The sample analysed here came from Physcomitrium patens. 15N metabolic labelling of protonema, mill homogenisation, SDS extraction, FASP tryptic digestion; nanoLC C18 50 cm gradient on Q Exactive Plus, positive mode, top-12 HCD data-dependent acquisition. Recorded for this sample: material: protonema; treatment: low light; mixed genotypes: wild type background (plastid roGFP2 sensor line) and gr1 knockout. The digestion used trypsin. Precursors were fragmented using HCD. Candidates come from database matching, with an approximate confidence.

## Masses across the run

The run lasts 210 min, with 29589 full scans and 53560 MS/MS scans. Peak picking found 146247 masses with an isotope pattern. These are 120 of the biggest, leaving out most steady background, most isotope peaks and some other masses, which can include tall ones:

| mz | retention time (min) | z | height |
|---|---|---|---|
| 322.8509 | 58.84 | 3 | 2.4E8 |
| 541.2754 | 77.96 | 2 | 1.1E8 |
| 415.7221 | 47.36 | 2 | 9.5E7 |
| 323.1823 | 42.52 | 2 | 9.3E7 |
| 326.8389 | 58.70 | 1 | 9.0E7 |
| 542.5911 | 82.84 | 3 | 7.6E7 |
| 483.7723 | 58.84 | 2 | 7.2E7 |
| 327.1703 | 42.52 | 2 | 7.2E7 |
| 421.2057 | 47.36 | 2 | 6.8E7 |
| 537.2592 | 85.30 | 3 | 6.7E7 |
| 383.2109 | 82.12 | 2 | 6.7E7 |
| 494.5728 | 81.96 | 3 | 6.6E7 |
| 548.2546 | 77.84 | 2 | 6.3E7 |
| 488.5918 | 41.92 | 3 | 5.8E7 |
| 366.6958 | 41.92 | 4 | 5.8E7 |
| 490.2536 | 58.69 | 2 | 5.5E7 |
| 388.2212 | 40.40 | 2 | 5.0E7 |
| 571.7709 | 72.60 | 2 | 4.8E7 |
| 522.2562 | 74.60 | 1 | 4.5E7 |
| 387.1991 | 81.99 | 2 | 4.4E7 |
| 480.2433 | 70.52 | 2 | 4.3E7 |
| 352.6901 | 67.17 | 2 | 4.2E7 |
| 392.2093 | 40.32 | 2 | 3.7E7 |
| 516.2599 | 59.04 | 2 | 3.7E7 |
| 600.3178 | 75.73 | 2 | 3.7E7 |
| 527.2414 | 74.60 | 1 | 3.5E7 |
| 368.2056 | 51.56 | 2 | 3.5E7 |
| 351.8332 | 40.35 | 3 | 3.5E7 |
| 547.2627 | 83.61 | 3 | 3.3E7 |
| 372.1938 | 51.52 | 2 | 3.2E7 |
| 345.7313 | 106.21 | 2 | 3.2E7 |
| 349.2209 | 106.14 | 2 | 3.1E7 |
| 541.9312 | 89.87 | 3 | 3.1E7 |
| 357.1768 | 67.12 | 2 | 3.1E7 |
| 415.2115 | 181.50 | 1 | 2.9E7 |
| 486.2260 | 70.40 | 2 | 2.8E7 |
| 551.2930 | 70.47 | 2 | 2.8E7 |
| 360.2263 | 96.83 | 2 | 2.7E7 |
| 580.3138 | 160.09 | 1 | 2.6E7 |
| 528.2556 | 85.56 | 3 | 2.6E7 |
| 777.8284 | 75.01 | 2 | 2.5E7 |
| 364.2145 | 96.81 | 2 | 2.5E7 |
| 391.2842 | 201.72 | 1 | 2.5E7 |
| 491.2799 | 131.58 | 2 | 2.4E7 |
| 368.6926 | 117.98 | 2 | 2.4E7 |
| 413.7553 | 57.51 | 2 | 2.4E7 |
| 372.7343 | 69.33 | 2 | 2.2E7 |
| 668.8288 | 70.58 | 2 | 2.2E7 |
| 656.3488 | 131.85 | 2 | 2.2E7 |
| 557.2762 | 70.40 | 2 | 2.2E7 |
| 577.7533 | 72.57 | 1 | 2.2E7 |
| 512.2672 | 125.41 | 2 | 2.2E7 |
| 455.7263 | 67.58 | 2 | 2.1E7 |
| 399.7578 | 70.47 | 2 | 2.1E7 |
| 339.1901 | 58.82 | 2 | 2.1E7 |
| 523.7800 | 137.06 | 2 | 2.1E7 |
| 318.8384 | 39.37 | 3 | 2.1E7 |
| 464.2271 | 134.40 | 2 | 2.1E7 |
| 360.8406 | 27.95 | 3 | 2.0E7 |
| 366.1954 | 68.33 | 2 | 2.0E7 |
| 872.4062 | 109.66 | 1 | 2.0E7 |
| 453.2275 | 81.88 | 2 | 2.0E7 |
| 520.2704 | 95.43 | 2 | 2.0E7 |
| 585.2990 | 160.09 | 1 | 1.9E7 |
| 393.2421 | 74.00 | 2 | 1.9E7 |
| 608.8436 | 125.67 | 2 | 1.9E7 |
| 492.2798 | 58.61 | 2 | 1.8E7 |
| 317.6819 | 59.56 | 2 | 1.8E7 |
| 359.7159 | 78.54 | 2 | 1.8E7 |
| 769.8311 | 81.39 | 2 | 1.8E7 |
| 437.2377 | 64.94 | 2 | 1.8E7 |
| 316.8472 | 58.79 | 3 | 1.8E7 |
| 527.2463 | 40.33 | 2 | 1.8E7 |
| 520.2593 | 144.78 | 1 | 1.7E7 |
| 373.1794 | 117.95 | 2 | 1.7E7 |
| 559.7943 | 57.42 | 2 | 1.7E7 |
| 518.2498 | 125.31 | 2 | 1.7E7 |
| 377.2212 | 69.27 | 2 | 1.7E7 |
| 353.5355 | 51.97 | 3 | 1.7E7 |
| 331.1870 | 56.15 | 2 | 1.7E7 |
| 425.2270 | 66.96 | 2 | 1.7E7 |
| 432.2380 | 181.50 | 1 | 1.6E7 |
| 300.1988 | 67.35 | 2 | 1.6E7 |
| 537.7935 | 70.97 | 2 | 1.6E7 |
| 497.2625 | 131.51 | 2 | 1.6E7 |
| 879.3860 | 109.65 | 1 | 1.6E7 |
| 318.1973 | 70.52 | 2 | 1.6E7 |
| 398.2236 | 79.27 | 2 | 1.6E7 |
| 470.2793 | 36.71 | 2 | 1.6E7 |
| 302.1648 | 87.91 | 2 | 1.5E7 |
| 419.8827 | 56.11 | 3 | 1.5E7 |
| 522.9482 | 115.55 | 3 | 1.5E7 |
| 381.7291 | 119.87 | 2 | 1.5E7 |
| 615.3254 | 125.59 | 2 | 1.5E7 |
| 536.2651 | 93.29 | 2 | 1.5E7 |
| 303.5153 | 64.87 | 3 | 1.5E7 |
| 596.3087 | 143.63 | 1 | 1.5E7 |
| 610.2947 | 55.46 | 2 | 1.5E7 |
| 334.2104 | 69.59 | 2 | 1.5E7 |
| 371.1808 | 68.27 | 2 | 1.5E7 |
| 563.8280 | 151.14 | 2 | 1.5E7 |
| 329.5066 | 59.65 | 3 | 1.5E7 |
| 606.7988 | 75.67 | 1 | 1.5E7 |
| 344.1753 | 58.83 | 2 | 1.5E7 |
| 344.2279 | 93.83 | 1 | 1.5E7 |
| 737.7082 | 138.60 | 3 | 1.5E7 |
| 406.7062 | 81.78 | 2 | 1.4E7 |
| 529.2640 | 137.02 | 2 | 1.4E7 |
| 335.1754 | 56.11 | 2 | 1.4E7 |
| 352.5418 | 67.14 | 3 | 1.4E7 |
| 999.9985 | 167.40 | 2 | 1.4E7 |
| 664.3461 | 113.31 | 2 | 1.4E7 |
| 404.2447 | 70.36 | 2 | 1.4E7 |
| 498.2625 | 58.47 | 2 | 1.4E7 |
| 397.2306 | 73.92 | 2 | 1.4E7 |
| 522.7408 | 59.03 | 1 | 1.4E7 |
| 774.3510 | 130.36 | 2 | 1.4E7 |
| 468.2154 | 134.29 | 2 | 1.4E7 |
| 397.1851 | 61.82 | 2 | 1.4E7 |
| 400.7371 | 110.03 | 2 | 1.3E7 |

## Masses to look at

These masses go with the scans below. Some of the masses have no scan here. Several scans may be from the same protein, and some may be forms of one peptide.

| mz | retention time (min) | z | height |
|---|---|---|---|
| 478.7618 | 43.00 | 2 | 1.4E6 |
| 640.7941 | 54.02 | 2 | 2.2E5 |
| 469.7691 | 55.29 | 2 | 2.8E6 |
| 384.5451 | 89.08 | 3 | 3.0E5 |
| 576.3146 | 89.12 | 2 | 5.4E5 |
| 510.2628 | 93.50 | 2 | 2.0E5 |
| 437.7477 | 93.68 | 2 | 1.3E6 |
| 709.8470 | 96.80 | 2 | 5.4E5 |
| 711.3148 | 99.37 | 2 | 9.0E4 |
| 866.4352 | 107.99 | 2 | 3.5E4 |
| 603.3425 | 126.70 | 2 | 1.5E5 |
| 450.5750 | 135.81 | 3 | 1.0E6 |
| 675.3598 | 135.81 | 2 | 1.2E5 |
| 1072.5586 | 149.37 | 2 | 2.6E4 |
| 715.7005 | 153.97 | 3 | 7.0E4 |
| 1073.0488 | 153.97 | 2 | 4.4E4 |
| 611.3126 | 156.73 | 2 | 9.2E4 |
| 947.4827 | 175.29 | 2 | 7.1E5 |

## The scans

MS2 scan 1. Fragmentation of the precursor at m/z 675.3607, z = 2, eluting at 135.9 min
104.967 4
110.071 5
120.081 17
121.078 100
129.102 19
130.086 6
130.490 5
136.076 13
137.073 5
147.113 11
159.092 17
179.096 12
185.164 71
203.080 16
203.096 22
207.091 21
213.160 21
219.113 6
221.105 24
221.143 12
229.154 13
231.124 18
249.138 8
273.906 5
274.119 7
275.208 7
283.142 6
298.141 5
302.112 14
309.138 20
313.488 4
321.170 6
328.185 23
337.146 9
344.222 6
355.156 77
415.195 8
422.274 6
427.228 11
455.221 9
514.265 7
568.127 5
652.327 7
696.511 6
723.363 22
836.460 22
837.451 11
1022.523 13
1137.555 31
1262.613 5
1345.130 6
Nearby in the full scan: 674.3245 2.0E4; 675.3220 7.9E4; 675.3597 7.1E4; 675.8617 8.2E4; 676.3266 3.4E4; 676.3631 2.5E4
Assigned peaks: 147.113 [y1], 275.208 [y2], 422.274 [y3], 652.327 [y5], 723.363 [y6], 836.460 [y7], 1022.523 [y8], 1137.555 [y9], 213.160 [b2], 328.185 [b3], 514.265 [b4], 129.102 [y1-H2O], 130.086 [y1-NH3], 185.164 [a2], 415.195 [internal DWL], 120.081 [imm F], 159.092 [imm W]
Ranking:
1. IVDWLADDFKK 0.99
Source protein: Uncharacterized protein (LOC112284738, A0A2K1KBS1)

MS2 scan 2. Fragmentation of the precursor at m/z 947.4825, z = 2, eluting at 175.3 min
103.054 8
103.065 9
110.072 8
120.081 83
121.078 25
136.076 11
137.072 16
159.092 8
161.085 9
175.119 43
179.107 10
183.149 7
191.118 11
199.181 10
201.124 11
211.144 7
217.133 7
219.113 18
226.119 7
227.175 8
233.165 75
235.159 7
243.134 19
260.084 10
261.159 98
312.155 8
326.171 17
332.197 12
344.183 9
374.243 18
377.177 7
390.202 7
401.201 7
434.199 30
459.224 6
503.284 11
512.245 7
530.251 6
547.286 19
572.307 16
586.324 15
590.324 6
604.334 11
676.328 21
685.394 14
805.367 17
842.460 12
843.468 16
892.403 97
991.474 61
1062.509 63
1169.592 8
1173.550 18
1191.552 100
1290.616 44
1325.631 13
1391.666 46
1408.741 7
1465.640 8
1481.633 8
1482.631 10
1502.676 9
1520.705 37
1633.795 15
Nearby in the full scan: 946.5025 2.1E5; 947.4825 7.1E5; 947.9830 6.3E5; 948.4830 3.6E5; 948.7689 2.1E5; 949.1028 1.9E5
Assigned peaks: 175.119 [y1], 377.177 [y3], 434.199 [y4], 547.286 [y5], 676.328 [y6], 805.367 [y7], 892.403 [y8], 991.474 [y9], 1062.509 [y10], 1191.552 [y11], 1290.616 [y12], 1391.666 [y13], 1520.705 [y14], 1633.795 [y15], 261.159 [b2], 374.243 [b3], 503.284 [b4], 604.334 [b5], 530.251 [y5-NH3], 1173.550 [y11-H2O], 586.324 [b5-H2O], 685.394 [b6-H2O], 233.165 [a2], 199.181 [internal LI-CO], 201.124 [internal TV], 227.175 [internal LI], 243.134 [internal IE], 326.171 [internal IET-H2O], 344.183 [internal IET], 401.201 [internal TVEA], 120.081 [imm F]
Ranking:
1. FLIETVEAVSEEIGSDR 0.90
Source protein: NADH:flavin oxidoreductase/NADH oxidase N-terminal domain-containing protein (LOC112280418, A9RBD6)

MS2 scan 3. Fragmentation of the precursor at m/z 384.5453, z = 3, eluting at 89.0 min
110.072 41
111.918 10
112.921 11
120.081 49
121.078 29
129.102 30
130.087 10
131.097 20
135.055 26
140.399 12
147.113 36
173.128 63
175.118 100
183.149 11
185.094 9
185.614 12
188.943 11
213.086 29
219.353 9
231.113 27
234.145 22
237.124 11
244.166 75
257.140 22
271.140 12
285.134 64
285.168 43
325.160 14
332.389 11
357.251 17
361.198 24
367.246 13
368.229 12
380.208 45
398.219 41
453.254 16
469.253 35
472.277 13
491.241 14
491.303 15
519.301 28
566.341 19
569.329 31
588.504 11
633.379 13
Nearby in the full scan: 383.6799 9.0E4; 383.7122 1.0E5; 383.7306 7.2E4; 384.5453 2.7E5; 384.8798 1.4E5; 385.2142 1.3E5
Assigned peaks: 147.113 [y1], 244.166 [y2], 357.251 [y3], 472.277 [y4], 569.329 [y5], 285.168 [y5++], 285.134 [b2], 398.219 [b3], 469.253 [b4], 129.102 [y1-H2O], 130.087 [y1-NH3], 380.208 [b3-H2O], 257.140 [a2], 185.094 [internal PD-CO], 213.086 [internal PD], 110.072 [imm H], 120.081 [imm F]
Ranking:
1. HFLANPDLPK 0.99
Source protein: NADH:flavin oxidoreductase/NADH oxidase N-terminal domain-containing protein (LOC112280418, A9RBD6)

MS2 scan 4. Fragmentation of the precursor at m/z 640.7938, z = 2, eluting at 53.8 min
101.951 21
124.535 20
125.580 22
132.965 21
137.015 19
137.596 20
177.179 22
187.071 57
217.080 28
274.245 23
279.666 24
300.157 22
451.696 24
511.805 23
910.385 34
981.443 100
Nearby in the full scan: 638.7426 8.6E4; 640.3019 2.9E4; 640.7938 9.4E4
Assigned peaks: 910.385 [y8], 981.443 [y9], 187.071 [b2], 300.157 [b3]
Ranking:
1. DAIASDNTQSMK 0.90
Source protein: Uncharacterized protein (LOC112284738, A0A2K1KBS1)

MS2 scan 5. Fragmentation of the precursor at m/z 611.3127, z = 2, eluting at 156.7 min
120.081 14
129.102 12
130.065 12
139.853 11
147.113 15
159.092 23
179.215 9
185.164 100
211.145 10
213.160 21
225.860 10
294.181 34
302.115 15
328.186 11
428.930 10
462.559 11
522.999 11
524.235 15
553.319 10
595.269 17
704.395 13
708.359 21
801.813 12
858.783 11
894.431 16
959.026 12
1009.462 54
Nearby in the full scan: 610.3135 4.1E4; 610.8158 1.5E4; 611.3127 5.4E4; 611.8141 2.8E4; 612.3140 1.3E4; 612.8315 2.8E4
Relative to scan 1, this peptide measures about 128.10 Da lighter. Shared peaks include scan 1's b2, b3 and y1. Moved by the same mass: scan 1's y3 to 294.181 (y2 here), y5 to 524.235 (y4 here), y6 to 595.269 (y5 here), y7 to 708.359 (y6 here), y8 to 894.431 (y7 here).
Assigned peaks: 147.113 [y1], 294.181 [y2], 524.235 [y4], 595.269 [y5], 708.359 [y6], 894.431 [y7], 1009.462 [y8], 213.160 [b2], 328.186 [b3], 129.102 [y1-H2O], 185.164 [a2], 302.115 [internal DW], 120.081 [imm F], 159.092 [imm W]
Ranking:
1. IVDWLADDFK 0.99
Source protein: Uncharacterized protein (LOC112284738, A0A2K1KBS1)

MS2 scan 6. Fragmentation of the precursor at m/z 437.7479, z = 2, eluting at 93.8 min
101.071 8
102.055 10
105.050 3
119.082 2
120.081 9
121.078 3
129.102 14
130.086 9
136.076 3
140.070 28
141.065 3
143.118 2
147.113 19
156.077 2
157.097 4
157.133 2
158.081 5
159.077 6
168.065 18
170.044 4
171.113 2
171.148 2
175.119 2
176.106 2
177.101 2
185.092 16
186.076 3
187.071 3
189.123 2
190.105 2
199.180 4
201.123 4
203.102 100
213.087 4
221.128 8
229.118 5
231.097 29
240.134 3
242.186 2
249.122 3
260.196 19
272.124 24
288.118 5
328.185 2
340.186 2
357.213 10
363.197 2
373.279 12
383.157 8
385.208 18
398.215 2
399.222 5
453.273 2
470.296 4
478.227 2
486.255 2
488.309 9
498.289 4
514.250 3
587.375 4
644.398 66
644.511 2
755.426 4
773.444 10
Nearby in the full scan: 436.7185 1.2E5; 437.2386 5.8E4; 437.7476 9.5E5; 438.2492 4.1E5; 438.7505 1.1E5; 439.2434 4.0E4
Assigned peaks: 147.113 [y1], 260.196 [y2], 373.279 [y3], 488.309 [y4], 587.375 [y5], 644.398 [y6], 773.444 [y7], 231.097 [b2], 288.118 [b3], 129.102 [y1-H2O], 130.086 [y1-NH3], 242.186 [y2-H2O], 470.296 [y4-H2O], 755.426 [y7-H2O], 213.087 [b2-H2O], 203.102 [a2], 157.097 [internal GV], 159.077 [internal EG-CO], 187.071 [internal EG], 201.123 [internal DL-CO], 229.118 [internal DL], 272.124 [internal GVD], 328.185 [internal VDL], 385.208 [internal GVDL], 102.055 [imm E]
Ranking:
1. TEGVDLLK 0.99
Source protein: Uncharacterized protein (LOC112284738, A0A2K1KBS1)

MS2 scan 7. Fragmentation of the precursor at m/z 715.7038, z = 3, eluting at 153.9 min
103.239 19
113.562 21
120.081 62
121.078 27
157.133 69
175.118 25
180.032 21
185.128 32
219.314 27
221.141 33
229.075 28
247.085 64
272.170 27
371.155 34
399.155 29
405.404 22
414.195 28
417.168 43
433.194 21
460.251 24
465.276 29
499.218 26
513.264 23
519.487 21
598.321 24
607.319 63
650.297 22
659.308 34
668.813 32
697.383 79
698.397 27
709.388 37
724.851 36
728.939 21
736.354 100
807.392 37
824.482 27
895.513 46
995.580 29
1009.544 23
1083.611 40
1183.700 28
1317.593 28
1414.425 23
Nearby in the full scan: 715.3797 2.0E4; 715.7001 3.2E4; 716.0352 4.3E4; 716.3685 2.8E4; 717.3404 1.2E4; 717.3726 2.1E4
Assigned peaks: 175.118 [y1], 272.170 [y2], 460.251 [y4], 607.319 [y5], 736.354 [y6], 807.392 [y7], 724.851 [y14++], 185.128 [b2], 598.321 [b6], 697.383 [b7], 1317.593 [y13-H2O], 659.308 [y13-H2O++], 157.133 [a2], 371.155 [internal PTGD], 414.195 [internal IN(+0.98)GQ], 120.081 [imm F]
Ranking:
1. AIN(+0.98)GQLVLPTGDGTAEFSTPR 0.85
Source protein: NADH:flavin oxidoreductase/NADH oxidase N-terminal domain-containing protein (LOC112280418, A9RBD6)

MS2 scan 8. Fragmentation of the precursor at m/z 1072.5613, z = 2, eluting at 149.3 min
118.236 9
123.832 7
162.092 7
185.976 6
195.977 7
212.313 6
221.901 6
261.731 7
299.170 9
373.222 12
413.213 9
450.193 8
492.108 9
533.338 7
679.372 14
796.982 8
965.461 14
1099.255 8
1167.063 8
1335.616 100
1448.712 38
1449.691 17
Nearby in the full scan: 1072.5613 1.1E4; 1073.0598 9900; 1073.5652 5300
Assigned peaks: 373.222 [y3], 965.461 [y9], 1335.616 [y13], 1448.712 [y14], 299.170 [b3], 679.372 [b7-NH3], 413.213 [internal INGQ]
Ranking:
1. AINGQLVLPTGDGTAEFSTPR 0.90
Source protein: NADH:flavin oxidoreductase/NADH oxidase N-terminal domain-containing protein (LOC112280418, A9RBD6)

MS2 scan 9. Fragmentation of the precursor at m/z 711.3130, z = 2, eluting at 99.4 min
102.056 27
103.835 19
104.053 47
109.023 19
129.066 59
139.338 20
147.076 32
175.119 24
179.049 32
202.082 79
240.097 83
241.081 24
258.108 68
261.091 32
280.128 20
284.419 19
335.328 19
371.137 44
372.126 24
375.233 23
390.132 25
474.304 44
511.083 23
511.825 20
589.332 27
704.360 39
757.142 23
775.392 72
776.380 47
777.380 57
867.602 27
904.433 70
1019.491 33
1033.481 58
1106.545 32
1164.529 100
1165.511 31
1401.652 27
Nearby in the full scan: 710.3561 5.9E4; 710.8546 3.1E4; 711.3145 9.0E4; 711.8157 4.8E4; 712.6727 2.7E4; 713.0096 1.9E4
Assigned peaks: 175.119 [y1], 375.233 [y3], 474.304 [y4], 589.332 [y5], 704.360 [y6], 775.392 [y7], 904.433 [y8], 1033.481 [y9], 1164.529 [y10], 258.108 [b2], 240.097 [b2-H2O], 241.081 [b2-NH3], 371.137 [b3-H2O], 372.126 [b3-NH3], 102.056 [a1], 261.091 [internal ME], 390.132 [internal MEE], 104.053 [imm M]
Ranking:
1. EQMEEADDVLSR 0.99
Source protein: NADP-dependent oxidoreductase domain-containing protein (LOC112292578, A0A2K1JC75)

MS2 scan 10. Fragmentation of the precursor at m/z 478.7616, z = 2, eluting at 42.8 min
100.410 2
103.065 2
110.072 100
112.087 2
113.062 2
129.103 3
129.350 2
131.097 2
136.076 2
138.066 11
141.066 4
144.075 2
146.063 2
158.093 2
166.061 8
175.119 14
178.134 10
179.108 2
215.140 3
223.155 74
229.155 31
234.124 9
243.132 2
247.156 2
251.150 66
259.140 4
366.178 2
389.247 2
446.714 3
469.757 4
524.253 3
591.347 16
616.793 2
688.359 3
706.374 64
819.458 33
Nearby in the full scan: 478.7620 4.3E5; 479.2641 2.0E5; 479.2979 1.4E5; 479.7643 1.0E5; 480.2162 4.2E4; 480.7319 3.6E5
Assigned peaks: 175.119 [y1], 389.247 [y3], 591.347 [y5], 706.374 [y6], 819.458 [y7], 251.150 [b2], 366.178 [b3], 158.093 [y1-NH3], 259.140 [y2-NH3], 688.359 [y6-H2O], 223.155 [a2], 469.757 [precursor-H2O++], 215.140 [internal TL], 110.072 [imm H], 112.087 [imm R-NH3]
Ranking:
1. HIDTTLTR 0.99
Source protein: Uncharacterized protein (LOC112284738, A0A2K1KBS1)

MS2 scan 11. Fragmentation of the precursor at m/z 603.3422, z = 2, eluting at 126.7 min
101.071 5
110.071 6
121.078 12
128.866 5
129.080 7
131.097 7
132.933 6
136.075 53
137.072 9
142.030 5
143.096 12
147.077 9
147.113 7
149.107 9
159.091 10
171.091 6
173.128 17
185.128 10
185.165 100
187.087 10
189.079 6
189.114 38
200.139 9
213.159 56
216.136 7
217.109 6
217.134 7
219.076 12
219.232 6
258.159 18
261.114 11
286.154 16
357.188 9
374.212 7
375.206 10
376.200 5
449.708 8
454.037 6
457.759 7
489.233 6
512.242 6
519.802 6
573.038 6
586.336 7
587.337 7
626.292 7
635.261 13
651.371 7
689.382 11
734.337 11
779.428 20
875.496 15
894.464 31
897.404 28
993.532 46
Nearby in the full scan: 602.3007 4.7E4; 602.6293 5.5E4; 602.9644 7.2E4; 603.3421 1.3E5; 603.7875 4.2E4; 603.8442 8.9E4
Assigned peaks: 147.113 [y1], 651.371 [y5], 779.428 [y7], 894.464 [y8], 993.532 [y9], 213.159 [b2], 185.165 [a2], 136.075 [imm Y]
Ranking:
1. IVVDGAYEVIK 0.99
Source protein: L-lactate dehydrogenase (LOC112274255, A9TI55)

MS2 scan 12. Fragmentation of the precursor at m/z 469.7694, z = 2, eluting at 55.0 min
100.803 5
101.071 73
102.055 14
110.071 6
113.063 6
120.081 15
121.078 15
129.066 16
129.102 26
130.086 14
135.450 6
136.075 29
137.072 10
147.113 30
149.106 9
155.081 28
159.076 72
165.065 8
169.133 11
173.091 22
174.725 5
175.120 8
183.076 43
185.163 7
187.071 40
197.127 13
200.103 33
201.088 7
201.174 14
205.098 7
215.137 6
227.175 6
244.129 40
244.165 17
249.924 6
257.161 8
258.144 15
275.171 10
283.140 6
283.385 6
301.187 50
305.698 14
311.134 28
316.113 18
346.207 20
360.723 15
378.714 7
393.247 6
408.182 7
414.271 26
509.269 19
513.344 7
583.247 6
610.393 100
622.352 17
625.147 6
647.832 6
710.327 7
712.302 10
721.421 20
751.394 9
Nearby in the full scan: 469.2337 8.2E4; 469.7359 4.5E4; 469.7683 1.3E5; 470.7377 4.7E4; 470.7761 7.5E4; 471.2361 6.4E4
Assigned peaks: 147.113 [y1], 244.165 [y2], 301.187 [y3], 414.271 [y4], 513.344 [y5], 610.393 [y6], 305.698 [y6++], 201.088 [b2], 129.102 [y1-H2O], 130.086 [y1-NH3], 721.421 [y7-NH3], 183.076 [b2-H2O], 311.134 [b3-H2O], 102.055 [a1], 173.091 [a2], 101.071 [imm Q]
Ranking:
1. EAQPVIGPK 0.99
Source protein: Uncharacterized protein (LOC112277048, A0A2K1IHL7)

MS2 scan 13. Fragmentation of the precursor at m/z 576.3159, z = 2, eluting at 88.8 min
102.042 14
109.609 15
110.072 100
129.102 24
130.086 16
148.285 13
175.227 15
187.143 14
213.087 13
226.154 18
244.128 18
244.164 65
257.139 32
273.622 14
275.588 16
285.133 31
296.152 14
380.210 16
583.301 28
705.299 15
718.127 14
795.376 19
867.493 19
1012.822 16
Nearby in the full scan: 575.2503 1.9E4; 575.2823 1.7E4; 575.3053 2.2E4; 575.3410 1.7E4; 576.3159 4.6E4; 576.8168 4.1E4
Assigned peaks: 244.164 [y2], 867.493 [y8], 285.133 [b2], 583.301 [b5], 795.376 [b7], 129.102 [y1-H2O], 130.086 [y1-NH3], 226.154 [y2-H2O], 380.210 [b3-H2O], 257.139 [a2], 213.087 [internal PD], 110.072 [imm H]
Ranking:
1. HFLANPDLPK 0.90
Source protein: NADH:flavin oxidoreductase/NADH oxidase N-terminal domain-containing protein (LOC112280418, A9RBD6)

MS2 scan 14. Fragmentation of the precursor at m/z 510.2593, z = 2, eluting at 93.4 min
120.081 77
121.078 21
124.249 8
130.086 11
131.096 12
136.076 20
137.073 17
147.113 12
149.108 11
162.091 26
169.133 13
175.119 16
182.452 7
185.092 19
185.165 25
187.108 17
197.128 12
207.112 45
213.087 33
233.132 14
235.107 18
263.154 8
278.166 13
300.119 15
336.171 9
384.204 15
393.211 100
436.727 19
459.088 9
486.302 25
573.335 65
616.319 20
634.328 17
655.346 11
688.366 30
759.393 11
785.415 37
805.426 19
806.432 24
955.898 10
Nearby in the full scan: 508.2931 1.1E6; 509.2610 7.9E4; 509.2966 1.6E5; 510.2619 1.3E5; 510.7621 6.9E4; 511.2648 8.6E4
Assigned peaks: 175.119 [y1], 486.302 [y4], 573.335 [y5], 688.366 [y6], 785.415 [y7], 393.211 [y7++], 436.727 [y8++], 235.107 [b2], 278.166 [y5-H2O++], 336.171 [y6-NH3++], 384.204 [y7-H2O++], 207.112 [a2], 185.092 [internal SP], 213.087 [internal PD], 300.119 [internal SPD], 120.081 [imm F]
Ranking:
1. FSPDSPLTR 0.90
Source protein: SLH domain-containing protein (LOC112275888, A0A2K1IK87)

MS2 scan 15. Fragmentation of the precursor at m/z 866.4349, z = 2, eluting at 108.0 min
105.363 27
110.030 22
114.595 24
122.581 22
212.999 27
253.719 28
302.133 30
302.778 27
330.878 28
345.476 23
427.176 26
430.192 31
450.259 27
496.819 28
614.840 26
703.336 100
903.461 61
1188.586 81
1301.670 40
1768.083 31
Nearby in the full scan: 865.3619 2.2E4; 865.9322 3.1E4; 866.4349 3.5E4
Assigned peaks: 703.336 [y8], 903.461 [y10], 1188.586 [y13], 1301.670 [y14], 302.133 [b3], 430.192 [b4]
Ranking:
1. TAEQLDGLTVGGENAGAK selected as M+1 0.90
Source protein: Translation machinery-associated protein 22 (LOC112289730, A9SEK1)

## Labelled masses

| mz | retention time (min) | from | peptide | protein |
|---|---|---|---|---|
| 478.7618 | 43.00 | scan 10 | HIDTTLTR | Uncharacterized protein (A0A2K1KBS1) |
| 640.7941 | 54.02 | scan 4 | DAIASDNTQSMK | Uncharacterized protein (A0A2K1KBS1) |
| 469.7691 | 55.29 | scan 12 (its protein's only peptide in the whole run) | EAQPVIGPK | Uncharacterized protein (A0A2K1IHL7) (rests on one peptide) |
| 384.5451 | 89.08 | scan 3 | HFLANPDLPK | NADH:flavin oxidoreductase/NADH oxidase N-terminal domain-containing protein (A9RBD6) |
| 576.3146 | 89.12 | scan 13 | HFLANPDLPK | NADH:flavin oxidoreductase/NADH oxidase N-terminal domain-containing protein (A9RBD6) |
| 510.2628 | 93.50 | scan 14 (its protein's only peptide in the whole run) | FSPDSPLTR | SLH domain-containing protein (A0A2K1IK87) (rests on one peptide) |
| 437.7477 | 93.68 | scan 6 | TEGVDLLK | Uncharacterized protein (A0A2K1KBS1) |
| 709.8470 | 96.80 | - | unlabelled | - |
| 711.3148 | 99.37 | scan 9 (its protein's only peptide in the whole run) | EQMEEADDVLSR | NADP-dependent oxidoreductase domain-containing protein (A0A2K1JC75) (rests on one peptide) |
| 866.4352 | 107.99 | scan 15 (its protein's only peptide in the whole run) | TAEQLDGLTVGGENAGAK selected as M+1 | Translation machinery-associated protein 22 (A9SEK1) (rests on one peptide) |
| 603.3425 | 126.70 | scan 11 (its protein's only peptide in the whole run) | IVVDGAYEVIK | L-lactate dehydrogenase (A9TI55) (rests on one peptide) |
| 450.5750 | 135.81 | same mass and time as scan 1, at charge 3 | IVDWLADDFKK | Uncharacterized protein (A0A2K1KBS1) |
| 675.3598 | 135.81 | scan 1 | IVDWLADDFKK | Uncharacterized protein (A0A2K1KBS1) |
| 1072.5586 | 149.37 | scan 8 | AINGQLVLPTGDGTAEFSTPR | NADH:flavin oxidoreductase/NADH oxidase N-terminal domain-containing protein (A9RBD6) |
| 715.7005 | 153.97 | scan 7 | AIN(+0.98)GQLVLPTGDGTAEFSTPR | NADH:flavin oxidoreductase/NADH oxidase N-terminal domain-containing protein (A9RBD6) |
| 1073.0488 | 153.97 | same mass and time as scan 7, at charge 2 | AIN(+0.98)GQLVLPTGDGTAEFSTPR | NADH:flavin oxidoreductase/NADH oxidase N-terminal domain-containing protein (A9RBD6) |
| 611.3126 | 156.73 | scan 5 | IVDWLADDFK | Uncharacterized protein (A0A2K1KBS1) |
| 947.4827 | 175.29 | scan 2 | FLIETVEAVSEEIGSDR | NADH:flavin oxidoreductase/NADH oxidase N-terminal domain-containing protein (A9RBD6) |

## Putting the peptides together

- Scans 1, 4, 5, 6 and 10: 5 peptides of Uncharacterized protein (LOC112284738, A0A2K1KBS1). These scans cover residues 308-326, 367-374 and 646-657 of its 714 residues.
- Scans 2, 3, 7, 8 and 13: 3 peptides of NADH:flavin oxidoreductase/NADH oxidase N-terminal domain-containing protein (LOC112280418, A9RBD6). These scans cover residues 149-169, 233-249 and 347-356 of its 394 residues.